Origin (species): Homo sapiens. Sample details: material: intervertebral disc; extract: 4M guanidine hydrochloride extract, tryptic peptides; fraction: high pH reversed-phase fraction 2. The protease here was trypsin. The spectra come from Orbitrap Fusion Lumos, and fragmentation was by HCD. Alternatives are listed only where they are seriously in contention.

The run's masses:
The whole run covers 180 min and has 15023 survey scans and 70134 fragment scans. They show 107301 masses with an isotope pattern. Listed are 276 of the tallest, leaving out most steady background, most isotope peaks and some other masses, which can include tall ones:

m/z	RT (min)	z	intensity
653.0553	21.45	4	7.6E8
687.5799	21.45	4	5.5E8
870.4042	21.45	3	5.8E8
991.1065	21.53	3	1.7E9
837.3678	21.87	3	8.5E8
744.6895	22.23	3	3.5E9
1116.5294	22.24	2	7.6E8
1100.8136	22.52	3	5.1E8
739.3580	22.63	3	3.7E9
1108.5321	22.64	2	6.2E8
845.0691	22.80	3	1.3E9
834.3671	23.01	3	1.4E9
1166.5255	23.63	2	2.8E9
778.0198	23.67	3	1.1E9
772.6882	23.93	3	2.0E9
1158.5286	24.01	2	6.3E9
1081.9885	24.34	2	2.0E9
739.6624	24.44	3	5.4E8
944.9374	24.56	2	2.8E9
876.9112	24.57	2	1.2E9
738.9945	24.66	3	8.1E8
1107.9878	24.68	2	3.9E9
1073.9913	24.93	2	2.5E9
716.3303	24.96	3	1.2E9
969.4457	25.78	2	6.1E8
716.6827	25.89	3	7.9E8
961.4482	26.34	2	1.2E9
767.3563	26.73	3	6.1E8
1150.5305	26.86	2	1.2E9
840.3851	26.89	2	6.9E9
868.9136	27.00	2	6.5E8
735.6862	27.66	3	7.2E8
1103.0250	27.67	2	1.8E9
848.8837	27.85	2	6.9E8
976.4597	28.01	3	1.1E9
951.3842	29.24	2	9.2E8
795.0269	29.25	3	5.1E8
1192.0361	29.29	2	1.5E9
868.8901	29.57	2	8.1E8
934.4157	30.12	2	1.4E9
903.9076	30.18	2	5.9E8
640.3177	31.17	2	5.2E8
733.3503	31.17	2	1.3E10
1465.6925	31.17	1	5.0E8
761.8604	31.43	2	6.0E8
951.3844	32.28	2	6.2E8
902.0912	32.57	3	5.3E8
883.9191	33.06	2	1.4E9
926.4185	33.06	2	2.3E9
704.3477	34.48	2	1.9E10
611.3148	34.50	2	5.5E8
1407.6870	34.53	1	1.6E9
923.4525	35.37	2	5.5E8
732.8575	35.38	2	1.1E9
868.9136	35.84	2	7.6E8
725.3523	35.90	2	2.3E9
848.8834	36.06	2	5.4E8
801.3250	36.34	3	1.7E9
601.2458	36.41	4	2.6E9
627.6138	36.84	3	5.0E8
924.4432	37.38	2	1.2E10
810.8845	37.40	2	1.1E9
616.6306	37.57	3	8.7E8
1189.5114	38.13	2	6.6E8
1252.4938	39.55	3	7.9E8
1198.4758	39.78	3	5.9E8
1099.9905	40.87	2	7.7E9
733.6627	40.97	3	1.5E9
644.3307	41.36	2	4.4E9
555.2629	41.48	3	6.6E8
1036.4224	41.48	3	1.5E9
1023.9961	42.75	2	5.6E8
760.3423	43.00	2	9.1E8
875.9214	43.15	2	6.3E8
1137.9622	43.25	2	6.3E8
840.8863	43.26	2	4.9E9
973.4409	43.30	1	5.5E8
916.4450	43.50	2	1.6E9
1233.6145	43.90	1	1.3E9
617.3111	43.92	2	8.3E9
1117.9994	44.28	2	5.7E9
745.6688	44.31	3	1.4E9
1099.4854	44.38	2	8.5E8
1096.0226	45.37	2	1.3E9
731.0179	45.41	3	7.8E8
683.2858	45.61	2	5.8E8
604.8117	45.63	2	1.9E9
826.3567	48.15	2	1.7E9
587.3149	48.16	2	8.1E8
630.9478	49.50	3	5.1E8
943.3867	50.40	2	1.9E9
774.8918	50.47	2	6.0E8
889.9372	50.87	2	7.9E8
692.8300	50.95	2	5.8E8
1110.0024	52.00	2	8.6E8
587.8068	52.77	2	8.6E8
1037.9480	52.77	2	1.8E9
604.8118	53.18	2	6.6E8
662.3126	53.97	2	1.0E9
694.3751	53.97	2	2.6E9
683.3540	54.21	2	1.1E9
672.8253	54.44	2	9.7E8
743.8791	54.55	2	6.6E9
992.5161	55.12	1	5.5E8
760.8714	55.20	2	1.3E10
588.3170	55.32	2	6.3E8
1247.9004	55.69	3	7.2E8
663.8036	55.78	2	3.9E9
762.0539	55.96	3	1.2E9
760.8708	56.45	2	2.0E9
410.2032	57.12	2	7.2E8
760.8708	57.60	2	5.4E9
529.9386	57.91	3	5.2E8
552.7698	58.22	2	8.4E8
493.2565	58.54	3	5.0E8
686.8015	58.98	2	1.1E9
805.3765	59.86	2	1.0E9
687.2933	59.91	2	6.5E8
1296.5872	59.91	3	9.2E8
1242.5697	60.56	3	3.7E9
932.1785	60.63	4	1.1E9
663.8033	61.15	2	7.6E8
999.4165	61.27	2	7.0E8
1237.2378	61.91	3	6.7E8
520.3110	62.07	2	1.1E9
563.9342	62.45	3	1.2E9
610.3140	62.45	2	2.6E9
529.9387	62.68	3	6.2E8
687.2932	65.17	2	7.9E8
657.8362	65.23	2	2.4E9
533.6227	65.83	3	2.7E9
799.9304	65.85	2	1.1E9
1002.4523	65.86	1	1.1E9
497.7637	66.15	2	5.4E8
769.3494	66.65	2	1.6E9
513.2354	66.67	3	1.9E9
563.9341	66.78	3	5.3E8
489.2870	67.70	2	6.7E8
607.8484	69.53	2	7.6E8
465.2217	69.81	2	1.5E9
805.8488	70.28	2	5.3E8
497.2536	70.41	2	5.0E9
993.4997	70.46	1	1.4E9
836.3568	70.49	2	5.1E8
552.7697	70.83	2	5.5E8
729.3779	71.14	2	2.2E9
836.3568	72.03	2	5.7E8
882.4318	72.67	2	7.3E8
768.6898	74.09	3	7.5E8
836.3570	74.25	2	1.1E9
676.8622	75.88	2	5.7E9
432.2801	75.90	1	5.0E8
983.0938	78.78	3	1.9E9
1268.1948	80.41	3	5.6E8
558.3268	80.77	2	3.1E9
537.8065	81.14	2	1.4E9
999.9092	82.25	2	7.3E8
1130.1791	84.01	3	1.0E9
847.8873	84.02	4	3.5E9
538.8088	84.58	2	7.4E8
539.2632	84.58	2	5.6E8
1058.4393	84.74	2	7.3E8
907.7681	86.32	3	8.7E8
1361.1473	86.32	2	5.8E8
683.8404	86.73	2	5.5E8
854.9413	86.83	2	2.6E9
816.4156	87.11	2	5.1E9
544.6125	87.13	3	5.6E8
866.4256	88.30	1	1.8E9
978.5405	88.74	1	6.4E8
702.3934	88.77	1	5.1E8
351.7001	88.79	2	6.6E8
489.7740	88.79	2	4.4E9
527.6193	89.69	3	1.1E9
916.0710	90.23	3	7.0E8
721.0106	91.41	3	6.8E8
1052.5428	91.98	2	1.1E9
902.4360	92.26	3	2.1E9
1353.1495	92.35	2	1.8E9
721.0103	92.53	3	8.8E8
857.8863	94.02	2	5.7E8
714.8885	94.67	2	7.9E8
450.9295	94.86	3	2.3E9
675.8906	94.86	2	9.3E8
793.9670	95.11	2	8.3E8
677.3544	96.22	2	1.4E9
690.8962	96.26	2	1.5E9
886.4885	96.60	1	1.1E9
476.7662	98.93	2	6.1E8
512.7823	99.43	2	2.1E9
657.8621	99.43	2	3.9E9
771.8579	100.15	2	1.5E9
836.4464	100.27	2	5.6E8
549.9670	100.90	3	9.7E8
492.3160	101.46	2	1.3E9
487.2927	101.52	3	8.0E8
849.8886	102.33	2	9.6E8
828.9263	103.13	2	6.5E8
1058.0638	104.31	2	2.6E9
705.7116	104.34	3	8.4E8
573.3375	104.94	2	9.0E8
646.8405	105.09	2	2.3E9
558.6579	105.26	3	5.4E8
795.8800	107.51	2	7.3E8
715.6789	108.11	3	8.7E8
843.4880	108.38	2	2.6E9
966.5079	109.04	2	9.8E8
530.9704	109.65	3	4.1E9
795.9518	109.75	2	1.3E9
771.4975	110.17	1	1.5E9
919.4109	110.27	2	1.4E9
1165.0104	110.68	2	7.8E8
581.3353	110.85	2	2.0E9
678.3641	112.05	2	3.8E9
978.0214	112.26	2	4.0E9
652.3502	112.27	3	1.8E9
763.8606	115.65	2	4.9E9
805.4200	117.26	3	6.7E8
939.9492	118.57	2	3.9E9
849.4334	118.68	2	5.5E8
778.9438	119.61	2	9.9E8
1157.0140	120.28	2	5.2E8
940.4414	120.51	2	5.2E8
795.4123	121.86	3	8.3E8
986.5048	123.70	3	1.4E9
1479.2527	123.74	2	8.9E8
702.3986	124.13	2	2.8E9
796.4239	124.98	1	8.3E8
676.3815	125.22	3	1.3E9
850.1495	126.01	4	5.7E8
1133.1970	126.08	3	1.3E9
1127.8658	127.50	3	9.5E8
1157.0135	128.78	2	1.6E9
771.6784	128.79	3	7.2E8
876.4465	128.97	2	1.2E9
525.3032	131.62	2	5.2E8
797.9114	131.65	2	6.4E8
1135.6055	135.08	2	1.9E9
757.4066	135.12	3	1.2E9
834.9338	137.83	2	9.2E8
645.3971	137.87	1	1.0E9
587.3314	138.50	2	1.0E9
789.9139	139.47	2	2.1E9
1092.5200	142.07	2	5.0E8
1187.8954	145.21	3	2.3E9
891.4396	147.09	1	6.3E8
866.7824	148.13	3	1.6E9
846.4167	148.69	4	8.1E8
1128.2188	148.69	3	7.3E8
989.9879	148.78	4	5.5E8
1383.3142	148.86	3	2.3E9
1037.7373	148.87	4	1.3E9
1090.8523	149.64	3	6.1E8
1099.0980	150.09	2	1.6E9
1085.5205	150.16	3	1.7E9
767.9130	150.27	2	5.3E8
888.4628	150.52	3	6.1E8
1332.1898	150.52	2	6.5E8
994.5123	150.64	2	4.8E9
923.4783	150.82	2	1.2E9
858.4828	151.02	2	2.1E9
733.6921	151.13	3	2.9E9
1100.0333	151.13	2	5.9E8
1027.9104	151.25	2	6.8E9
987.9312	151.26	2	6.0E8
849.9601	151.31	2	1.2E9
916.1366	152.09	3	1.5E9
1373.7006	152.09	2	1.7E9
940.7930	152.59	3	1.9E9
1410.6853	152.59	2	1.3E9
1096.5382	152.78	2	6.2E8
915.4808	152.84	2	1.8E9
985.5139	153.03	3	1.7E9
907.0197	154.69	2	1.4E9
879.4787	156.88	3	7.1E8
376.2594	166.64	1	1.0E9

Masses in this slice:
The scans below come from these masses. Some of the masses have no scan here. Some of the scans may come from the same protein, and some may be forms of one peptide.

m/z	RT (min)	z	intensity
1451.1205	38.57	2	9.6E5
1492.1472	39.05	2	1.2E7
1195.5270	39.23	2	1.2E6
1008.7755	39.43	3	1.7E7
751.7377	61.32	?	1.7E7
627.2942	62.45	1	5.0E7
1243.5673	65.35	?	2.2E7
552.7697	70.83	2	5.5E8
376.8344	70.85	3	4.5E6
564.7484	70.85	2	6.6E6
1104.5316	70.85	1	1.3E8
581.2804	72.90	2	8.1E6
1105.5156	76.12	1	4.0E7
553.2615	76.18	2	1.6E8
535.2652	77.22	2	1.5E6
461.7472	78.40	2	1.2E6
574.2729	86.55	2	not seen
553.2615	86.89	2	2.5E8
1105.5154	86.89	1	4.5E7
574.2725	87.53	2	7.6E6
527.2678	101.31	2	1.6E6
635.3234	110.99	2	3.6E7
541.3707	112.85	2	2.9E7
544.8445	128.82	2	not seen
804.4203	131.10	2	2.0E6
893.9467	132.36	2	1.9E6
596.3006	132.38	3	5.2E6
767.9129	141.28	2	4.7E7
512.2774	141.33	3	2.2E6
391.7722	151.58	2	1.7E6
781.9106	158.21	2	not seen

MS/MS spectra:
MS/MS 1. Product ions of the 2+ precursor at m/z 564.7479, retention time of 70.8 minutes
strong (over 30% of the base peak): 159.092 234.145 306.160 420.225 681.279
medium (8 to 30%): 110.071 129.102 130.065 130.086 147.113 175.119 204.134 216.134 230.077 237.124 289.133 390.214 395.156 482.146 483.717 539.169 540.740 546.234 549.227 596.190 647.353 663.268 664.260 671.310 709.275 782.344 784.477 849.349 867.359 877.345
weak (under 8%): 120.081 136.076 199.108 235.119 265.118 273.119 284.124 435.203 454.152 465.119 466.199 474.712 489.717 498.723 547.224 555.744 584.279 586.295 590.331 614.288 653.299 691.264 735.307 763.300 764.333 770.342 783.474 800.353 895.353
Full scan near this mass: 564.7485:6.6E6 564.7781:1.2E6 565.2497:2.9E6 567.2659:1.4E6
Rank 1: DNVEGGIWSK with an aluminium ion in place of three protons (+23.958 Da) (unlocalised) (confidence 90%)
Peak labels:
| m/z | ion |
|---|---|
| 147.113 | y1 +K |
| 234.145 | y2 +S |
| 420.225 | y3 +W |
| 590.331 | y5 +GI |
| 647.353 | y6 +G |
| 800.353 | y7 +E(al) |
| 230.077 | b2 +DN |
| 482.146 | b4 +VE(al) |
| 539.169 | b5 +G |
| 596.190 | b6 +G |
| 709.275 | b7 +I |
| 895.353 | b8 +W |
| 129.102 | y1-H2O |
| 130.086 | y1-NH3 |
| 216.134 | y2-H2O |
| 782.344 | y7-H2O |
| 498.723 | y9-NH3²⁺ |
| 465.119 | b4-NH3 |
| 691.264 | b7-H2O |
| 877.345 | b8-H2O |
| 454.152 | a4 |
| 681.279 | a7 |
| 867.359 | a8 |
| 555.744 | parent-H2O²⁺ |
| 159.092 | imm W |

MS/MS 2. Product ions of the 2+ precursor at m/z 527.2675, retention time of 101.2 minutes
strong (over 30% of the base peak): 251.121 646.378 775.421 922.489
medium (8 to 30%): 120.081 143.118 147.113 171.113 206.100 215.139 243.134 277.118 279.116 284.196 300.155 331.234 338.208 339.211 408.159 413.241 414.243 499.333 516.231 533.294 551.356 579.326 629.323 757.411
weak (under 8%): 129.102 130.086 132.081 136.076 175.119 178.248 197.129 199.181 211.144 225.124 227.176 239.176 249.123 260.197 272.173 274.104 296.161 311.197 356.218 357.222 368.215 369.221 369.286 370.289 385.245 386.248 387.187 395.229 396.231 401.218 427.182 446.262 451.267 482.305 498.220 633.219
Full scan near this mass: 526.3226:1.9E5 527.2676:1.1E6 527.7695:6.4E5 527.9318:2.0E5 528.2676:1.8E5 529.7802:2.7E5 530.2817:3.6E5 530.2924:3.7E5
Rank 1: MFEISDALK (confidence 99%)
Peak labels:
| m/z | ion |
|---|---|
| 147.113 | y1 +K |
| 260.197 | y2 +L |
| 331.234 | y3 +A |
| 446.262 | y4 +D |
| 533.294 | y5 +S |
| 646.378 | y6 +I |
| 775.421 | y7 +E |
| 922.489 | y8 +F |
| 279.116 | b2 +MF |
| 408.159 | b3 +E |
| 129.102 | y1-H2O |
| 130.086 | y1-NH3 |
| 757.411 | y7-H2O |
| 251.121 | a2 |
| 215.139 | EI-CO internal |
| 225.124 | EI-H2O internal |
| 243.134 | EI internal |
| 249.123 | FE-CO internal |
| 274.104 | SDA internal |
| 277.118 | FE internal |
| 300.155 | DAL internal |
| 387.187 | ISDA internal |
| 120.081 | imm F |

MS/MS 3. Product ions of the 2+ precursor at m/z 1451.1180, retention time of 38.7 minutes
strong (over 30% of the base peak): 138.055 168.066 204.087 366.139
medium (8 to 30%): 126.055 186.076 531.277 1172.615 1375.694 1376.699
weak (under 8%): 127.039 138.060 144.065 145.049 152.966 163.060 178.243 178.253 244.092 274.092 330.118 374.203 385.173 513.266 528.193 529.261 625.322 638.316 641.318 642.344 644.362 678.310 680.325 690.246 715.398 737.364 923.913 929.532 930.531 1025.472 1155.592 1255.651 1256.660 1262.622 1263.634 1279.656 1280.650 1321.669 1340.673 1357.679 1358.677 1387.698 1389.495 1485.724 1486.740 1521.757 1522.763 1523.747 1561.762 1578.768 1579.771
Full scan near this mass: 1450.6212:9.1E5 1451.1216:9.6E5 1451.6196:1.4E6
Rank 1: N(HexNAc3Hex6Fuc1)ETLALPAESK via the M+1 peak (confidence 90%)
Peak labels:
| m/z | ion |
|---|---|
| 531.277 | y5 |
| 644.362 | y6 +L |
| 715.398 | y7 +A |
| 929.532 | y9 +TL |
| 244.092 | b2 +NE |
| 529.261 | b5 +TLA |
| 642.344 | b6 +L |
| 513.266 | y5-H2O |
| 625.322 | b6-NH3 |
| 138.055 | HexNAc fragment |
| 144.065 | HexNAc fragment |
| 168.066 | HexNAc-2H2O |
| 186.076 | HexNAc-H2O |
| 204.087 | HexNAc |
| 366.139 | HexHexNAc |
| 528.193 | Hex2HexNAc |
| 1172.615 | Y0 |
| 1375.694 | Y1 |
| 1521.757 | Y1+Fuc |
| 1578.768 | Y2 |
| 385.173 | PAES internal |
| 930.531 | y9 isotope |
| 1376.699 | Y1 isotope |
| 1522.763 | Y1+Fuc isotope |
| 1579.771 | Y2 isotope |

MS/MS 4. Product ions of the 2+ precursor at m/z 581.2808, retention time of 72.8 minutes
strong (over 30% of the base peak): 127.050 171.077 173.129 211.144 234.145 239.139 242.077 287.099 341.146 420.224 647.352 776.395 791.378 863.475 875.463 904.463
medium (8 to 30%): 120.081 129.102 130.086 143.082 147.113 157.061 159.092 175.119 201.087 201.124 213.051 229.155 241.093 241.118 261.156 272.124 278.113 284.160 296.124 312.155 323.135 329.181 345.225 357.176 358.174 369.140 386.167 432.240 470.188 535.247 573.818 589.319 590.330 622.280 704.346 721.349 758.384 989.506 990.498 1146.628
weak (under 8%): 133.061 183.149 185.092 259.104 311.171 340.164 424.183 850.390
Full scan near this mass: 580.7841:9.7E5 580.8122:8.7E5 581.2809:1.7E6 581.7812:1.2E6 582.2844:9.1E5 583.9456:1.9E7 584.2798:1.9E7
Relative to scan 1, the neutral mass is about 33.07 Da heavier. Shared peaks include that scan's y1, y2, y3, y5 and y6.
Rank 1: (cam)-DNVEGGIWSK (confidence 80%); D(cam)NVEGGIWSK (confidence 5%)
Peak labels (top candidate):
| m/z | ion |
|---|---|
| 147.113 | y1 +K |
| 234.145 | y2 +S |
| 420.224 | y3 +W |
| 590.330 | y5 +GI |
| 647.352 | y6 +G |
| 776.395 | y7 +E |
| 875.463 | y8 +V |
| 989.506 | y9 +N |
| 287.099 | b2 +(cam)-DN |
| 386.167 | b3 +V |
| 129.102 | y1-H2O |
| 130.086 | y1-NH3 |
| 758.384 | y7-H2O |
| 369.140 | b3-NH3 |
| 259.104 | a2 |
| 358.174 | a3 |
| 357.176 | EGGI internal |
| 159.092 | imm W |

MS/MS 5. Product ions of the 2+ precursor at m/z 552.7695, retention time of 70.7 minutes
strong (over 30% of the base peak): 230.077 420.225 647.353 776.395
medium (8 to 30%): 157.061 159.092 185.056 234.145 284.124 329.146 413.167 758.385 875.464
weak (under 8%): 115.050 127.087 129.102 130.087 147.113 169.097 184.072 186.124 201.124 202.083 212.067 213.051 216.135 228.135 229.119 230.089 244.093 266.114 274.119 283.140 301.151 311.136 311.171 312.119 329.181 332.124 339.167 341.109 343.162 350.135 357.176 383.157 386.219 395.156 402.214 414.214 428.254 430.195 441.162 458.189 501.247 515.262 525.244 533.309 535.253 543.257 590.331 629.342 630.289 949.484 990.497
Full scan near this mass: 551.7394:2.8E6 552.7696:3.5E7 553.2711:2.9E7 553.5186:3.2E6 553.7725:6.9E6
Against scan 1, the neutral mass is about 23.96 Da lighter. The peaks in common include that scan's b2, y1, y2, y3, y5 and y6. Shifted by that mass: that scan's b4 to 458.189, y7 to 776.395.
Rank 1: DNVEGGIWSK (confidence 99%)
Peak labels:
| m/z | ion |
|---|---|
| 147.113 | y1 +K |
| 234.145 | y2 +S |
| 420.225 | y3 +W |
| 533.309 | y4 +I |
| 590.331 | y5 +G |
| 647.353 | y6 +G |
| 776.395 | y7 +E |
| 875.464 | y8 +V |
| 230.077 | b2 +DN |
| 329.146 | b3 +V |
| 458.189 | b4 +E |
| 129.102 | y1-H2O |
| 130.087 | y1-NH3 |
| 216.135 | y2-H2O |
| 402.214 | y3-H2O |
| 629.342 | y6-H2O |
| 758.385 | y7-H2O |
| 212.067 | b2-H2O |
| 213.051 | b2-NH3 |
| 311.136 | b3-H2O |
| 312.119 | b3-NH3 |
| 441.162 | b4-NH3 |
| 202.083 | a2 |
| 301.151 | a3 |
| 430.195 | a4 |
| 115.050 | GG internal |
| 201.124 | VE-CO internal |
| 228.135 | GGI internal |
| 229.119 | VE internal |
| 244.093 | EGG internal |
| 274.119 | WS internal |
| 343.162 | NVE internal |
| 357.176 | EGGI internal |
| 414.214 | GGIW internal |
| 159.092 | imm W |

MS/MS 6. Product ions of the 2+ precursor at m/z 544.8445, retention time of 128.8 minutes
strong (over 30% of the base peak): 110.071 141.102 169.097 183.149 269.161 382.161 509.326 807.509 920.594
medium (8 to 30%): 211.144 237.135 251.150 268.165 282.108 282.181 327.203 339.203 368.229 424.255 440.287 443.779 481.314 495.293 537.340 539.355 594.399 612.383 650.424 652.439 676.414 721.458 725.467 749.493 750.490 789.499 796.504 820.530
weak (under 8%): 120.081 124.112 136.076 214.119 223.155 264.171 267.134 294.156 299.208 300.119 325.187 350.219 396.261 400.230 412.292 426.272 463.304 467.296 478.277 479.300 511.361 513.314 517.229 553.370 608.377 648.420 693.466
Rank 1: APLGGVILVHL (confidence 99%)
Peak labels:
| m/z | ion |
|---|---|
| 269.161 | y2 +HL |
| 368.229 | y3 +V |
| 481.314 | y4 +L |
| 594.399 | y5 +I |
| 693.466 | y6 +V |
| 750.490 | y7 +G |
| 807.509 | y8 +G |
| 920.594 | y9 +L |
| 509.326 | y10²⁺ +P |
| 169.097 | b2 +AP |
| 282.181 | b3 +L |
| 339.203 | b4 +G |
| 495.293 | b6 +GV |
| 608.377 | b7 +I |
| 721.458 | b8 +L |
| 820.530 | b9 +V |
| 479.300 | b10²⁺ +H |
| 251.150 | y2-H2O |
| 350.219 | y3-H2O |
| 463.304 | y4-H2O |
| 264.171 | b3-H2O |
| 141.102 | a2 |
| 467.296 | a6 |
| 183.149 | PL-CO internal |
| 211.144 | PL internal |
| 214.119 | GGV internal |
| 237.135 | VH internal |
| 268.165 | PLG internal |
| 325.187 | PLGG internal |
| 327.203 | LGGV internal |
| 424.255 | PLGGV internal |
| 537.340 | PLGGVI internal |
| 110.071 | imm H |

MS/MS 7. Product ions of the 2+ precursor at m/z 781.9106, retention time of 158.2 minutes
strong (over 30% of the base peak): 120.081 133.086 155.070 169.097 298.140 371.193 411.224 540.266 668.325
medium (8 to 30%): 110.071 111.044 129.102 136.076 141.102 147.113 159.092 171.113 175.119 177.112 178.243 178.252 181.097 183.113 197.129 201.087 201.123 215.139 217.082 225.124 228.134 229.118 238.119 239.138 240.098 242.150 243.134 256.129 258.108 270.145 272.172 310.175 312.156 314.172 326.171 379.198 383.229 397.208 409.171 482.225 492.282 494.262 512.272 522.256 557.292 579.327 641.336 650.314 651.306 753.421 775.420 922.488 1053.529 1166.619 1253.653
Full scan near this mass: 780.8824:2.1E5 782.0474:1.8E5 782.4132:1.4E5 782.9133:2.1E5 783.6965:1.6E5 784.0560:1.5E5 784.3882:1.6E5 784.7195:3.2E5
Relative to scan 2, the neutral mass is about 509.29 Da heavier. Recurring here: scan 2's y1, y7 and y8.
Rank 1: (fo)-LPASLMFEISDALK (confidence 90%)
Peak labels:
| m/z | ion |
|---|---|
| 147.113 | y1 +K |
| 775.420 | y7 |
| 922.488 | y8 +F |
| 1053.529 | y9 +M |
| 1166.619 | y10 +L |
| 1253.653 | y11 +S |
| 239.138 | b2 +(fo)-LP |
| 310.175 | b3 +A |
| 397.208 | b4 +S |
| 641.336 | b6 +LM |
| 129.102 | y1-H2O |
| 379.198 | b4-H2O |
| 492.282 | b5-H2O |
| 120.081 | imm F |

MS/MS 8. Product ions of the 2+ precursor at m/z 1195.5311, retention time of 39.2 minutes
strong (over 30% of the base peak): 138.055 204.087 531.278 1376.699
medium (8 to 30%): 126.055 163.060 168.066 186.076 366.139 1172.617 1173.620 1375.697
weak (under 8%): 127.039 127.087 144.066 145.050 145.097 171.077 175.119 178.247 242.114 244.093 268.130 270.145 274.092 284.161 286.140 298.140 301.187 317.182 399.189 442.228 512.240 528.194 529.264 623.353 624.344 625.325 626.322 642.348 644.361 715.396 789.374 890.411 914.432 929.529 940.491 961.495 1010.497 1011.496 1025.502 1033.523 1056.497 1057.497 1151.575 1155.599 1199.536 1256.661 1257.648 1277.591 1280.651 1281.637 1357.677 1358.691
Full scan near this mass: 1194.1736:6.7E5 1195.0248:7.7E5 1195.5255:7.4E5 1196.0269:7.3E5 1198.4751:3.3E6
Rank 1: N(HexNAc2Hex5)ETLALPAESK via the M+1 peak (confidence 90%)
Peak labels:
| m/z | ion |
|---|---|
| 531.278 | y5 |
| 644.361 | y6 +L |
| 715.396 | y7 +A |
| 929.529 | y9 +TL |
| 244.093 | b2 +NE |
| 529.264 | b5 +TLA |
| 642.348 | b6 +L |
| 512.240 | b5-NH3 |
| 625.325 | b6-NH3 |
| 138.055 | HexNAc fragment |
| 144.066 | HexNAc fragment |
| 168.066 | HexNAc-2H2O |
| 186.076 | HexNAc-H2O |
| 204.087 | HexNAc |
| 366.139 | HexHexNAc |
| 528.194 | Hex2HexNAc |
| 1172.617 | Y0 |
| 1375.697 | Y1 |
| 298.140 | PAE internal |
| 626.322 | b6-NH3 isotope |
| 1173.620 | Y0 isotope |
| 1376.699 | Y1 isotope |

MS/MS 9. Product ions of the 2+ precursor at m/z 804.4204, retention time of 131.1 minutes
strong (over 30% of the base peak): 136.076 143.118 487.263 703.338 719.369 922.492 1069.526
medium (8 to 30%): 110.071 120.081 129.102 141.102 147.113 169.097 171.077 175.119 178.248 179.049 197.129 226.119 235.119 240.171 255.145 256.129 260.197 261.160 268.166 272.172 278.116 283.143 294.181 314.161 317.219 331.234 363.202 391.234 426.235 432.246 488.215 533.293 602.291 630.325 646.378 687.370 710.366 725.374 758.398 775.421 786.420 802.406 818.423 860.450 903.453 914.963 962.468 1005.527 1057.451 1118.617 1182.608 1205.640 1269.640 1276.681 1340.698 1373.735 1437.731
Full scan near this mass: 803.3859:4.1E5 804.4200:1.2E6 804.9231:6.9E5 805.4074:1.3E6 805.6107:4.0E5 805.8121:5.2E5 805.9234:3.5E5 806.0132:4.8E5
Compared with scan 7, the neutral mass is about 45.02 Da heavier. The peaks in common include scan 7's y1, y7 and y8.
Rank 1: (cam)-LPASLM(ox)FEISDALK (confidence 80%); anything else (confidence 20%)
Peak labels:
| m/z | ion |
|---|---|
| 147.113 | y1 +K |
| 260.197 | y2 +L |
| 331.234 | y3 +A |
| 533.293 | y5 +SD |
| 646.378 | y6 +I |
| 775.421 | y7 +E |
| 922.492 | y8 +F |
| 1069.526 | y9 +M(ox) |
| 1182.608 | y10 +L |
| 1269.640 | y11 +S |
| 1437.731 | y13 +PA |
| 719.369 | y13²⁺ |
| 268.166 | b2 +(cam)-LP |
| 426.235 | b4 +AS |
| 962.468 | b8 |
| 129.102 | y1-H2O |
| 758.398 | y7-NH3 |
| 1005.527 | y9-CH4SO |
| 1118.617 | y10-CH4SO |
| 1205.640 | y11-CH4SO |
| 1276.681 | y12-CH4SO |
| 1373.735 | y13-CH4SO |
| 687.370 | y13-CH4SO²⁺ |
| 710.366 | y13-H2O²⁺ |
| 143.118 | a1 |
| 240.171 | a2 |
| 141.102 | PA-CO internal |
| 169.097 | PA internal |
| 256.129 | PAS internal |
| 120.081 | imm F |

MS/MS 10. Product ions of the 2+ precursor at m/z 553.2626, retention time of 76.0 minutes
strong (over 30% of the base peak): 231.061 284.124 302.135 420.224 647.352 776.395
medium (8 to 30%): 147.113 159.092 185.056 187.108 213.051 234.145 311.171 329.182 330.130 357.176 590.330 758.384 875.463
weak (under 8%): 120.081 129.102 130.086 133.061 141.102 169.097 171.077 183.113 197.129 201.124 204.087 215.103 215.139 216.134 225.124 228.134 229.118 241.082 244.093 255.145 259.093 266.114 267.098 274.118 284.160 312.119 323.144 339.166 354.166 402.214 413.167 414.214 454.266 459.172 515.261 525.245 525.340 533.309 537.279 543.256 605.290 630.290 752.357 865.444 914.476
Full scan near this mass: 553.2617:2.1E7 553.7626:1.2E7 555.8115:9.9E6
Against scan 5, the neutral mass is about 0.99 Da heavier. The peaks in common include that scan's y1, y2, y3, y4, y5, y6, y7 and y8. Moved by the same mass: scan 5's b2 to 231.061, b3 to 330.130, b4 to 459.172.
Rank 1: DN(deam)VEGGIWSK (confidence 98%)
Peak labels:
| m/z | ion |
|---|---|
| 147.113 | y1 +K |
| 234.145 | y2 +S |
| 420.224 | y3 +W |
| 533.309 | y4 +I |
| 590.330 | y5 +G |
| 647.352 | y6 +G |
| 776.395 | y7 +E |
| 875.463 | y8 +V |
| 231.061 | b2 +DN(deam) |
| 330.130 | b3 +V |
| 459.172 | b4 +E |
| 129.102 | y1-H2O |
| 130.086 | y1-NH3 |
| 216.134 | y2-H2O |
| 402.214 | y3-H2O |
| 758.384 | y7-H2O |
| 213.051 | b2-H2O |
| 312.119 | b3-H2O |
| 302.135 | a3 |
| 187.108 | N(deam)V-CO internal |
| 201.124 | VE-CO internal |
| 215.103 | N(deam)V internal |
| 228.134 | GGI internal |
| 229.118 | VE internal |
| 244.093 | EGG internal |
| 274.118 | WS internal |
| 357.176 | EGGI internal |
| 414.214 | GGIW internal |
| 159.092 | imm W |

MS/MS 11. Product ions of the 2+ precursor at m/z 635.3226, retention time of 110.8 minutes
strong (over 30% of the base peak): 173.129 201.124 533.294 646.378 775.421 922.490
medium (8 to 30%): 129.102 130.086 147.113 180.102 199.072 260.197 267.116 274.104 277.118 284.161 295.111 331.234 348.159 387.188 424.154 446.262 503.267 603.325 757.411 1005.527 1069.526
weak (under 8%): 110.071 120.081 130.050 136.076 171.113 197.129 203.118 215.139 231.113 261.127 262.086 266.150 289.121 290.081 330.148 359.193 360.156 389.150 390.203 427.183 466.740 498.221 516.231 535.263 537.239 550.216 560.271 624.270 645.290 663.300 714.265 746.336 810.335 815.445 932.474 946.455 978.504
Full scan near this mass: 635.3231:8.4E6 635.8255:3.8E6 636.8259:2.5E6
Compared with scan 2, the neutral mass is about 216.11 Da heavier. Shared peaks include scan 2's y1, y2, y3, y4, y5, y6, y7 and y8. Moved by the same mass: that scan's b3 to 624.270 (b5 here).
Rank 1: SLM(ox)FEISDALK (confidence 99%)
Peak labels:
| m/z | ion |
|---|---|
| 147.113 | y1 +K |
| 260.197 | y2 +L |
| 331.234 | y3 +A |
| 446.262 | y4 +D |
| 533.294 | y5 +S |
| 646.378 | y6 +I |
| 775.421 | y7 +E |
| 922.490 | y8 +F |
| 1069.526 | y9 +M(ox) |
| 535.263 | y9²⁺ |
| 201.124 | b2 +SL |
| 348.159 | b3 +M(ox) |
| 624.270 | b5 +FE |
| 129.102 | y1-H2O |
| 130.086 | y1-NH3 |
| 757.411 | y7-H2O |
| 1005.527 | y9-CH4SO |
| 503.267 | y9-CH4SO²⁺ |
| 284.161 | b3-CH4SO |
| 330.148 | b3-H2O |
| 560.271 | b5-CH4SO |
| 946.455 | b9-CH4SO |
| 173.129 | a2 |
| 603.325 | parent-CH4SO²⁺ |
| 261.127 | LM(ox) internal |
| 267.116 | M(ox)F-CO internal |
| 274.104 | SDA internal |
| 277.118 | FE internal |
| 295.111 | M(ox)F internal |
| 387.188 | ISDA internal |
| 390.203 | FEI internal |
| 424.154 | M(ox)FE internal |
| 537.239 | LM(ox)FE internal |
| 120.081 | imm F |

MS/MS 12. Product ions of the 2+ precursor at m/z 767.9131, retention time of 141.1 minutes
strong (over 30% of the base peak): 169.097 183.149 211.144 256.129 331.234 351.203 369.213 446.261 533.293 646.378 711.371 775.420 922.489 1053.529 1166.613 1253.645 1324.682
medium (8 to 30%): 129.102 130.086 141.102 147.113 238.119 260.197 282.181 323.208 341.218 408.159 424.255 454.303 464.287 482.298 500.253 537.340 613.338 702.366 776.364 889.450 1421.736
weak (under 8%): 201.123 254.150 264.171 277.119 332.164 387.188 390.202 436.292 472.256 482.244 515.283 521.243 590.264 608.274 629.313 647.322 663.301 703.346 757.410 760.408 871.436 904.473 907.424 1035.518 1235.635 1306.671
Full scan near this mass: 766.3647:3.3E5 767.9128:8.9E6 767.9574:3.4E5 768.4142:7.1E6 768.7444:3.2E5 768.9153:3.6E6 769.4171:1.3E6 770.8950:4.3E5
Compared with scan 7, the neutral mass is about 28.00 Da lighter. Shared peaks include scan 7's y1, y7, y8, y9, y10 and y11. Moved by the same mass: that scan's b2 to 211.144, b3 to 282.181, b4 to 369.213, b6 to 613.338.
Rank 1: LPASLMFEISDALK (confidence 99%)
Peak labels:
| m/z | ion |
|---|---|
| 147.113 | y1 +K |
| 260.197 | y2 +L |
| 331.234 | y3 +A |
| 446.261 | y4 +D |
| 533.293 | y5 +S |
| 646.378 | y6 +I |
| 775.420 | y7 +E |
| 922.489 | y8 +F |
| 1053.529 | y9 +M |
| 1166.613 | y10 +L |
| 1253.645 | y11 +S |
| 1324.682 | y12 +A |
| 1421.736 | y13 +P |
| 711.371 | y13²⁺ |
| 211.144 | b2 +LP |
| 282.181 | b3 +A |
| 369.213 | b4 +S |
| 482.298 | b5 +L |
| 613.338 | b6 +M |
| 760.408 | b7 +F |
| 889.450 | b8 +E |
| 129.102 | y1-H2O |
| 130.086 | y1-NH3 |
| 515.283 | y5-H2O |
| 757.410 | y7-H2O |
| 904.473 | y8-H2O |
| 1035.518 | y9-H2O |
| 1235.635 | y11-H2O |
| 1306.671 | y12-H2O |
| 702.366 | y13-H2O²⁺ |
| 264.171 | b3-H2O |
| 351.203 | b4-H2O |
| 464.287 | b5-H2O |
| 871.436 | b8-H2O |
| 183.149 | a2 |
| 341.218 | a4 |
| 454.303 | a5 |
| 141.102 | PA-CO internal |
| 169.097 | PA internal |
| 201.123 | SL internal |
| 238.119 | PAS-H2O internal |
| 256.129 | PAS internal |
| 277.119 | FE internal |
| 332.164 | SLM internal |
| 387.188 | ISDA internal |
| 390.202 | FEI internal |
| 408.159 | MFE internal |
| 500.253 | PASLM internal |
| 521.243 | LMFE internal |
| 647.322 | PASLMF internal |

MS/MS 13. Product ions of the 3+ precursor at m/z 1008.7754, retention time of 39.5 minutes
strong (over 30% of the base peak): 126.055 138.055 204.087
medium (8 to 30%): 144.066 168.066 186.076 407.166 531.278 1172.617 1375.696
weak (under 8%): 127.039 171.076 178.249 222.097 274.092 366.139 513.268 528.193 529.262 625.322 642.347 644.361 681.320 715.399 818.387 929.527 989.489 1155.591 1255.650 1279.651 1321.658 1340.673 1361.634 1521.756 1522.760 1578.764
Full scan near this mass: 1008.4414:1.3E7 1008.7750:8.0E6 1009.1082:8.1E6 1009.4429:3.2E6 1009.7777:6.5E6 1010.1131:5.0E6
Rank 1: N(HexNAc6Hex3Fuc1)ETLALPAESK via the M+1 peak (confidence 90%)
Peak labels:
| m/z | ion |
|---|---|
| 531.278 | y5 |
| 644.361 | y6 +L |
| 715.399 | y7 +A |
| 929.527 | y9 +TL |
| 529.262 | b5 |
| 642.347 | b6 +L |
| 513.268 | y5-H2O |
| 625.322 | b6-NH3 |
| 138.055 | HexNAc fragment |
| 144.066 | HexNAc fragment |
| 168.066 | HexNAc-2H2O |
| 186.076 | HexNAc-H2O |
| 204.087 | HexNAc |
| 366.139 | HexHexNAc |
| 528.193 | Hex2HexNAc |
| 1172.617 | Y0 |
| 1375.696 | Y1 |
| 1521.756 | Y1+Fuc |
| 1578.764 | Y2 |
| 1522.760 | Y1+Fuc isotope |

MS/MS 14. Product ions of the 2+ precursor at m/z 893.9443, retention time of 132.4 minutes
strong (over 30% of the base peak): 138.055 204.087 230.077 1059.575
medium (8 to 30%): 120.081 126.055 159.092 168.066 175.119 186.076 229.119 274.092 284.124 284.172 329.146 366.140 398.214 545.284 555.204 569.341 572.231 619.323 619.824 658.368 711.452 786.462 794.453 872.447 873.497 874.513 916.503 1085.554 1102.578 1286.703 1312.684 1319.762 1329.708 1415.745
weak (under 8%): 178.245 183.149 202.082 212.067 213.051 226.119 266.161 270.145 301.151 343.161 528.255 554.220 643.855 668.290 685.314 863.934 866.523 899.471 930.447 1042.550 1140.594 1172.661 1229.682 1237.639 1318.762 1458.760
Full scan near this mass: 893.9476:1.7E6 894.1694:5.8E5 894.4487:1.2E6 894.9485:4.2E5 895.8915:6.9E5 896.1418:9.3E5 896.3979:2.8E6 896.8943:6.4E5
Rank 1: no peptide assigned

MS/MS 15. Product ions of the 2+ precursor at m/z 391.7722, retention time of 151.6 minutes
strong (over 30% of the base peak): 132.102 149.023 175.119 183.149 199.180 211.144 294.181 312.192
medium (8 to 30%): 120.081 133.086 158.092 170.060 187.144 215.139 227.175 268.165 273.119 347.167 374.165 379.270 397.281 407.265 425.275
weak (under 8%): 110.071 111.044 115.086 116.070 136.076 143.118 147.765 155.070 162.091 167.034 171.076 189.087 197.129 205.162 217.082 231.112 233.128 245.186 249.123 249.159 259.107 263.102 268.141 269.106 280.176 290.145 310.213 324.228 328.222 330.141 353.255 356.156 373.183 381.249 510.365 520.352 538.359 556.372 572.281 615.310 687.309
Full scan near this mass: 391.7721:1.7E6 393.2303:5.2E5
Rank 1: LIPITII (confidence 45%); anything else (confidence 55%)
Peak labels:
| m/z | ion |
|---|---|
| 132.102 | y1 +I |
| 245.186 | y2 +I |
| 556.372 | y5 +PIT |
| 227.175 | b2 +LI |
| 324.228 | b3 +P |
| 538.359 | b5 +IT |
| 328.222 | y3-H2O |
| 520.352 | b5-H2O |
| 199.180 | a2 |
| 510.365 | a5 |

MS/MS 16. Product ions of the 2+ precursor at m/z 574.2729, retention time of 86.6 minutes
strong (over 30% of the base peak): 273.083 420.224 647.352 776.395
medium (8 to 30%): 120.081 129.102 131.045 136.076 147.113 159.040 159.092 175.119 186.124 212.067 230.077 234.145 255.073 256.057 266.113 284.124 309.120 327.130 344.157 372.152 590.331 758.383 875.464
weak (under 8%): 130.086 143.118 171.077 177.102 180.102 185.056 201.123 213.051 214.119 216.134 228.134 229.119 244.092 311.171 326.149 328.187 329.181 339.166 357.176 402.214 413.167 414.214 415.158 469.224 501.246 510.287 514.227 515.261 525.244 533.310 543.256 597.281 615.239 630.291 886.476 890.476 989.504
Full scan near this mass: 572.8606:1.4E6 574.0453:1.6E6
Against scan 5, this peptide measures about 43.01 Da heavier. Shared peaks include that scan's y1, y2, y3, y4, y5, y6, y7 and y8. Shifted by that mass: that scan's b2 to 273.083, b3 to 372.152.
Rank 1: (carb)-DNVEGGIWSK (confidence 90%)
Peak labels:
| m/z | ion |
|---|---|
| 147.113 | y1 +K |
| 234.145 | y2 +S |
| 420.224 | y3 +W |
| 533.310 | y4 +I |
| 590.331 | y5 +G |
| 647.352 | y6 +G |
| 776.395 | y7 +E |
| 875.464 | y8 +V |
| 989.504 | y9 +N |
| 159.040 | b1 +(carb)-D |
| 273.083 | b2 +N |
| 372.152 | b3 +V |
| 615.239 | b6 +EGG |
| 129.102 | y1-H2O |
| 130.086 | y1-NH3 |
| 216.134 | y2-H2O |
| 402.214 | y3-H2O |
| 758.383 | y7-H2O |
| 255.073 | b2-H2O |
| 256.057 | b2-NH3 |
| 131.045 | a1 |
| 344.157 | a3 |
| 186.124 | NV-CO internal |
| 201.123 | VE-CO internal |
| 214.119 | NV internal |
| 228.134 | GGI internal |
| 229.119 | VE internal |
| 244.092 | EGG internal |
| 357.176 | EGGI internal |
| 414.214 | GGIW internal |
| 159.092 | imm W |

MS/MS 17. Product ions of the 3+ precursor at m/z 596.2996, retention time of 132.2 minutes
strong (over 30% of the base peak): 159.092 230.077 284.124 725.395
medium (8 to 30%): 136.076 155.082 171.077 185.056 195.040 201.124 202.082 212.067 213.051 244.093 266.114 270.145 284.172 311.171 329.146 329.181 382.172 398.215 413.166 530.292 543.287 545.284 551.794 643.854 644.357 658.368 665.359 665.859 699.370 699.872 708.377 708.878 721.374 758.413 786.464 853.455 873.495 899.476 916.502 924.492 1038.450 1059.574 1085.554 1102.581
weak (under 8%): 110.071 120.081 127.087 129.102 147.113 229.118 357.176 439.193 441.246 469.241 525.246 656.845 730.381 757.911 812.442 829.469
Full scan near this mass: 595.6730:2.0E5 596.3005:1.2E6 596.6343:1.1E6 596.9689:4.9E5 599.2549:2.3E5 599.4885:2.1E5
Compared with scan 5, the neutral mass is about 682.35 Da heavier. The peaks in common include scan 5's b2, b3 and y1. Moved by the same mass: that scan's y2 to 916.502 (y7 here), y3 to 1102.581 (y8 here).
Rank 1: DNVEGGIWSK(carb)IFNHK (confidence 90%)
Peak labels:
| m/z | ion |
|---|---|
| 147.113 | y1 +K |
| 284.172 | y2 +H |
| 398.215 | y3 +N |
| 545.284 | y4 +F |
| 658.368 | y5 +I |
| 829.469 | y6 +K(carb) |
| 916.502 | y7 +S |
| 1102.581 | y8 +W |
| 551.794 | y8²⁺ |
| 665.359 | y11²⁺ +GGI |
| 230.077 | b2 +DN |
| 329.146 | b3 +V |
| 129.102 | y1-H2O |
| 812.442 | y6-NH3 |
| 899.476 | y7-NH3 |
| 1085.554 | y8-NH3 |
| 656.845 | y11-NH3²⁺ |
| 212.067 | b2-H2O |
| 213.051 | b2-NH3 |
| 202.082 | a2 |
| 201.124 | VE-CO internal |
| 229.118 | VE internal |
| 244.093 | EGG internal |
| 357.176 | EGGI internal |
| 110.071 | imm H |
| 120.081 | imm F |
| 159.092 | imm W |
| 665.859 | y11²⁺ isotope |

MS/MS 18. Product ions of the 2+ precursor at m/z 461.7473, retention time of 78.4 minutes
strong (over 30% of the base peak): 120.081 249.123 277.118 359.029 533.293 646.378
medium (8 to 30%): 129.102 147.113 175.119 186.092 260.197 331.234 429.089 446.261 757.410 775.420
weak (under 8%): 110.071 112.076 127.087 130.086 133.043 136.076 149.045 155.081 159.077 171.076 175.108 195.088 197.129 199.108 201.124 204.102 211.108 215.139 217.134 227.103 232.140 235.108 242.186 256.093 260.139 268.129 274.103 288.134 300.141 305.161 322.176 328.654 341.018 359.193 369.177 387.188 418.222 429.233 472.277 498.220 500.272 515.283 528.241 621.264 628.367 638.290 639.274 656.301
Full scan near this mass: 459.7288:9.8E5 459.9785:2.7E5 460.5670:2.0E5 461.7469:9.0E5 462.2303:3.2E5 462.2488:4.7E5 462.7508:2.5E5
Against scan 2, the neutral mass is about 131.04 Da lighter. Shared peaks include scan 2's y1, y2, y3, y4, y5, y6 and y7. Moved by the same mass: scan 2's b3 to 277.118 (b2 here).
Rank 1: FEISDALK (confidence 99%)
Peak labels:
| m/z | ion |
|---|---|
| 147.113 | y1 +K |
| 260.197 | y2 +L |
| 331.234 | y3 +A |
| 446.261 | y4 +D |
| 533.293 | y5 +S |
| 646.378 | y6 +I |
| 775.420 | y7 +E |
| 277.118 | b2 +FE |
| 129.102 | y1-H2O |
| 130.086 | y1-NH3 |
| 242.186 | y2-H2O |
| 429.233 | y4-NH3 |
| 515.283 | y5-H2O |
| 628.367 | y6-H2O |
| 757.410 | y7-H2O |
| 249.123 | a2 |
| 201.124 | IS internal |
| 256.093 | SDA-H2O internal |
| 274.103 | SDA internal |
| 387.188 | ISDA internal |
| 120.081 | imm F |

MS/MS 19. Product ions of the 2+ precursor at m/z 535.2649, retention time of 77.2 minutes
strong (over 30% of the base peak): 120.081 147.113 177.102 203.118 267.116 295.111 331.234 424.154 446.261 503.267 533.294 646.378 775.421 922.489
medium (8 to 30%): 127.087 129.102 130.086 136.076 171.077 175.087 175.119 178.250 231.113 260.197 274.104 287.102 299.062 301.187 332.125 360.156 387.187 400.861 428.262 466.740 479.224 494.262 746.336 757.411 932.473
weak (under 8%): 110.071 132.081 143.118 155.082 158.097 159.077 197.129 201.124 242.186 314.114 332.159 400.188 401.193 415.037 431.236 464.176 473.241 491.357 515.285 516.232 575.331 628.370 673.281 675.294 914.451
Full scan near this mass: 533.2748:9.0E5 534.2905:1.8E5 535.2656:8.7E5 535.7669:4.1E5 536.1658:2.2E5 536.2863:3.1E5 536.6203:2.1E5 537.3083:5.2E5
Relative to scan 2, the neutral mass is about 15.99 Da heavier. Shared peaks include scan 2's y1, y2, y3, y4, y5, y6, y7 and y8. Moved by the same mass: that scan's b2 to 295.111, b3 to 424.154.
Rank 1: M(ox)FEISDALK (confidence 99%)
Peak labels:
| m/z | ion |
|---|---|
| 147.113 | y1 +K |
| 260.197 | y2 +L |
| 331.234 | y3 +A |
| 446.261 | y4 +D |
| 533.294 | y5 +S |
| 646.378 | y6 +I |
| 775.421 | y7 +E |
| 922.489 | y8 +F |
| 295.111 | b2 +M(ox)F |
| 424.154 | b3 +E |
| 129.102 | y1-H2O |
| 130.086 | y1-NH3 |
| 242.186 | y2-H2O |
| 515.285 | y5-H2O |
| 628.370 | y6-H2O |
| 757.411 | y7-H2O |
| 231.113 | b2-CH4SO |
| 360.156 | b3-CH4SO |
| 473.241 | b4-CH4SO |
| 675.294 | b6-CH4SO |
| 746.336 | b7-CH4SO |
| 267.116 | a2 |
| 503.267 | parent-CH4SO²⁺ |
| 201.124 | IS internal |
| 274.104 | SDA internal |
| 387.187 | ISDA internal |
| 120.081 | imm F |

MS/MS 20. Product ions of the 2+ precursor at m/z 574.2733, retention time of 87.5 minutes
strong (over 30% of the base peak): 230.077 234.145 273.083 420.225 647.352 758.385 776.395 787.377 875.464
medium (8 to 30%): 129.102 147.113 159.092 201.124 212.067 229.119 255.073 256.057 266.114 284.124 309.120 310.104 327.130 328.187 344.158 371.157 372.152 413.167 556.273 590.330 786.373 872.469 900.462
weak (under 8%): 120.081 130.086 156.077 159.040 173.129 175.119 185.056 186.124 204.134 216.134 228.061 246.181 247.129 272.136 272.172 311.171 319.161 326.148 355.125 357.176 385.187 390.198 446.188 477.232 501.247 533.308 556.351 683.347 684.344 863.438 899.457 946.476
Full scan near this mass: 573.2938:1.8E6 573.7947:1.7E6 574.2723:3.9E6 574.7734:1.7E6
Same precursor as scan 16. The peaks in common include scan 16's y1, y2, y3, y4, y5, y6, y7 and y8.
Rank 1: (carb)-DNVEGGIWSK (confidence 75%); anything else (confidence 25%)
Peak labels:
| m/z | ion |
|---|---|
| 147.113 | y1 +K |
| 234.145 | y2 +S |
| 420.225 | y3 +W |
| 533.308 | y4 +I |
| 590.330 | y5 +G |
| 647.352 | y6 +G |
| 776.395 | y7 +E |
| 875.464 | y8 +V |
| 159.040 | b1 +(carb)-D |
| 273.083 | b2 +N |
| 372.152 | b3 +V |
| 129.102 | y1-H2O |
| 130.086 | y1-NH3 |
| 216.134 | y2-H2O |
| 758.385 | y7-H2O |
| 255.073 | b2-H2O |
| 256.057 | b2-NH3 |
| 355.125 | b3-NH3 |
| 344.158 | a3 |
| 201.124 | VE-CO internal |
| 229.119 | VE internal |
| 357.176 | EGGI internal |
| 159.092 | imm W |

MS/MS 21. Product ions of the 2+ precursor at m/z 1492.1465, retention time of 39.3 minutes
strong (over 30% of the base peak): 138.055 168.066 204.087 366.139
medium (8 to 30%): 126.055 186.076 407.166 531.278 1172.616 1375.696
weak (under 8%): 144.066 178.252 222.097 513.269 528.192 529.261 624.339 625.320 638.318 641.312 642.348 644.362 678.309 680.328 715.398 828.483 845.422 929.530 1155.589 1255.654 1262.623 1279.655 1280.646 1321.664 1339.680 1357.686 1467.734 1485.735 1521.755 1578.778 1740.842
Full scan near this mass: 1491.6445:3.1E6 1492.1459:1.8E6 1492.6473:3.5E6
Rank 1: N(HexNAc5Hex4Fuc1)ETLALPAESK via the M+1 peak (confidence 90%)
Peak labels:
| m/z | ion |
|---|---|
| 531.278 | y5 |
| 644.362 | y6 +L |
| 715.398 | y7 +A |
| 828.483 | y8 +L |
| 929.530 | y9 +T |
| 529.261 | b5 |
| 642.348 | b6 +L |
| 513.269 | y5-H2O |
| 624.339 | b6-H2O |
| 625.320 | b6-NH3 |
| 138.055 | HexNAc fragment |
| 144.066 | HexNAc fragment |
| 168.066 | HexNAc-2H2O |
| 186.076 | HexNAc-H2O |
| 204.087 | HexNAc |
| 366.139 | HexHexNAc |
| 528.192 | Hex2HexNAc |
| 1172.616 | Y0 |
| 1375.696 | Y1 |
| 1521.755 | Y1+Fuc |
| 1578.778 | Y2 |
| 1740.842 | Y3 |

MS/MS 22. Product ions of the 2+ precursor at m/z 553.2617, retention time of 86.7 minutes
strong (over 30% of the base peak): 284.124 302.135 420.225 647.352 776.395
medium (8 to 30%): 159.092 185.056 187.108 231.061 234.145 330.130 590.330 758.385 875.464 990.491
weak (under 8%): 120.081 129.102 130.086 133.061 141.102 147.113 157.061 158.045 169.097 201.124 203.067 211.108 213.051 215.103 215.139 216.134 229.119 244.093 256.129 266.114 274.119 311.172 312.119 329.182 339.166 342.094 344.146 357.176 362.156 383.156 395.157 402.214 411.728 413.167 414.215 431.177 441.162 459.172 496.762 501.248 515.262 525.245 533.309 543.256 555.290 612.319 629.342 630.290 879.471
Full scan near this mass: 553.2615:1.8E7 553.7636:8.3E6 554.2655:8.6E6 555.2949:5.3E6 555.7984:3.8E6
Same precursor as scan 10, but 11 min later. Shared peaks include that scan's y1, y2, y3, y4, y5, y6, y7 and y8.
Rank 1: DN(deam)VEGGIWSK (confidence 99%)
Peak labels:
| m/z | ion |
|---|---|
| 147.113 | y1 +K |
| 234.145 | y2 +S |
| 420.225 | y3 +W |
| 533.309 | y4 +I |
| 590.330 | y5 +G |
| 647.352 | y6 +G |
| 776.395 | y7 +E |
| 875.464 | y8 +V |
| 990.491 | y9 +N(deam) |
| 231.061 | b2 +DN(deam) |
| 330.130 | b3 +V |
| 459.172 | b4 +E |
| 129.102 | y1-H2O |
| 130.086 | y1-NH3 |
| 216.134 | y2-H2O |
| 402.214 | y3-H2O |
| 629.342 | y6-H2O |
| 758.385 | y7-H2O |
| 213.051 | b2-H2O |
| 312.119 | b3-H2O |
| 441.162 | b4-H2O |
| 203.067 | a2 |
| 302.135 | a3 |
| 431.177 | a4 |
| 187.108 | N(deam)V-CO internal |
| 201.124 | VE-CO internal |
| 211.108 | VE-H2O internal |
| 215.103 | N(deam)V internal |
| 229.119 | VE internal |
| 244.093 | EGG internal |
| 274.119 | WS internal |
| 344.146 | N(deam)VE internal |
| 357.176 | EGGI internal |
| 414.215 | GGIW internal |
| 159.092 | imm W |

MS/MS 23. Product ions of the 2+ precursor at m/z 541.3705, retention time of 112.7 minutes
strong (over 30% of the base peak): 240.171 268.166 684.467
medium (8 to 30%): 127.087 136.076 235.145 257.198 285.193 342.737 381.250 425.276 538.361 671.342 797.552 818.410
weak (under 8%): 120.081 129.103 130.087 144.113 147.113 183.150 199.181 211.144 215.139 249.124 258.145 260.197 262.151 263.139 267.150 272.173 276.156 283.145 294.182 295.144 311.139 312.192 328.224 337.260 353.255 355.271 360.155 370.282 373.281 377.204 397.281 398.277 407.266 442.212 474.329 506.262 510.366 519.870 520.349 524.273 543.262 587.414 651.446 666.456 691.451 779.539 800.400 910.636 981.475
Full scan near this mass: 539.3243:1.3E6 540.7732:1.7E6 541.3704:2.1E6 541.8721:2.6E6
Rank 1: K(carb)LIPITIIK (confidence 85%); anything else (confidence 15%)
Peak labels:
| m/z | ion |
|---|---|
| 147.113 | y1 +K |
| 260.197 | y2 +I |
| 373.281 | y3 +I |
| 474.329 | y4 +T |
| 587.414 | y5 +I |
| 684.467 | y6 +P |
| 342.737 | y6²⁺ |
| 797.552 | y7 +I |
| 910.636 | y8 +L |
| 285.193 | b2 +K(carb)L |
| 398.277 | b3 +I |
| 129.103 | y1-H2O |
| 130.087 | y1-NH3 |
| 355.271 | y3-H2O |
| 666.456 | y6-H2O |
| 779.539 | y7-H2O |
| 268.166 | b2-NH3 |
| 381.250 | b3-NH3 |
| 691.451 | b6-H2O |
| 144.113 | a1 |
| 257.198 | a2 |
| 370.282 | a3 |
| 183.150 | IP-CO internal |
| 211.144 | IP internal |
| 215.139 | IT internal |
| 294.182 | PIT-H2O internal |
| 312.192 | PIT internal |
| 328.224 | ITI internal |
| 425.276 | IPIT internal |
| 538.361 | PITII internal |

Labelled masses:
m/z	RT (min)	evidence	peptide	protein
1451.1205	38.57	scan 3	N(HexNAc3Hex6Fuc1)ETLALPAESK via the M+1 peak	ABI3BP
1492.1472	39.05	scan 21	N(HexNAc5Hex4Fuc1)ETLALPAESK via the M+1 peak	ABI3BP
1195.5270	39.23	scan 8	N(HexNAc2Hex5)ETLALPAESK via the M+1 peak	ABI3BP
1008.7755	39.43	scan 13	N(HexNAc6Hex3Fuc1)ETLALPAESK via the M+1 peak	ABI3BP
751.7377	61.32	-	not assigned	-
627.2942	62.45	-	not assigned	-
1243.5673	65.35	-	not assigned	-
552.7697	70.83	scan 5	DNVEGGIWSK	ABI3BP
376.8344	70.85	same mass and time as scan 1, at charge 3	DNVEGGIWSK and an aluminium ion in place of three protons (+23.958 Da), position not fixed by the fragments	ABI3BP
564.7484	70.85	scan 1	DNVEGGIWSK + an aluminium ion in place of three protons (+23.958 Da) (site open)	ABI3BP
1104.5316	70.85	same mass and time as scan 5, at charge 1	DNVEGGIWSK	ABI3BP
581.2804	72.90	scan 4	(cam)-DNVEGGIWSK (site uncertain)	ABI3BP
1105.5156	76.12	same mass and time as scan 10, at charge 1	DN(deam)VEGGIWSK	ABI3BP
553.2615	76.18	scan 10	DN(deam)VEGGIWSK	ABI3BP
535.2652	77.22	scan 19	M(ox)FEISDALK	ABI3BP
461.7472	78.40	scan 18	FEISDALK	ABI3BP
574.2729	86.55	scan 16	(carb)-DNVEGGIWSK	ABI3BP
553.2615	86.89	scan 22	DN(deam)VEGGIWSK	ABI3BP
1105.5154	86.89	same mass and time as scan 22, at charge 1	DN(deam)VEGGIWSK	ABI3BP
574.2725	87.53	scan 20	(carb)-DNVEGGIWSK (uncertain)	ABI3BP, if the peptide is right
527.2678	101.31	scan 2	MFEISDALK	ABI3BP
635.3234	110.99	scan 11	SLM(ox)FEISDALK	ABI3BP
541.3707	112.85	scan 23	K(carb)LIPITIIK	ABI3BP
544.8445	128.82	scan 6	APLGGVILVHL	ABI3BP
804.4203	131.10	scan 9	(cam)-LPASLM(ox)FEISDALK (uncertain)	ABI3BP, if the peptide is right
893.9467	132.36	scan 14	not assigned	-
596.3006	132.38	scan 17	DNVEGGIWSK(carb)IFNHK	ABI3BP
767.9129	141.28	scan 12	LPASLMFEISDALK	ABI3BP
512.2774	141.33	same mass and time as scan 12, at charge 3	LPASLMFEISDALK	ABI3BP
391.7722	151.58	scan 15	LIPITII (only a guess)	ABI3BP (or a close relative), if the peptide is right
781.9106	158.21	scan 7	(fo)-LPASLMFEISDALK	ABI3BP

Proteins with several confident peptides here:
- Scans 1, 2, 3, 4, 5, 6, 7, 8, 10, 11, 12, 13, 16, 17, 18, 19, 21, 22 and 23: 9 peptides of Target of Nesh-SH3 (ABI3BP, Q7Z7G0). These scans cover residues 196-210, 239-247, 265-275, 287-300 and 306-316 of its 1068 residues. Scans 9, 15 and 20 may belong here too.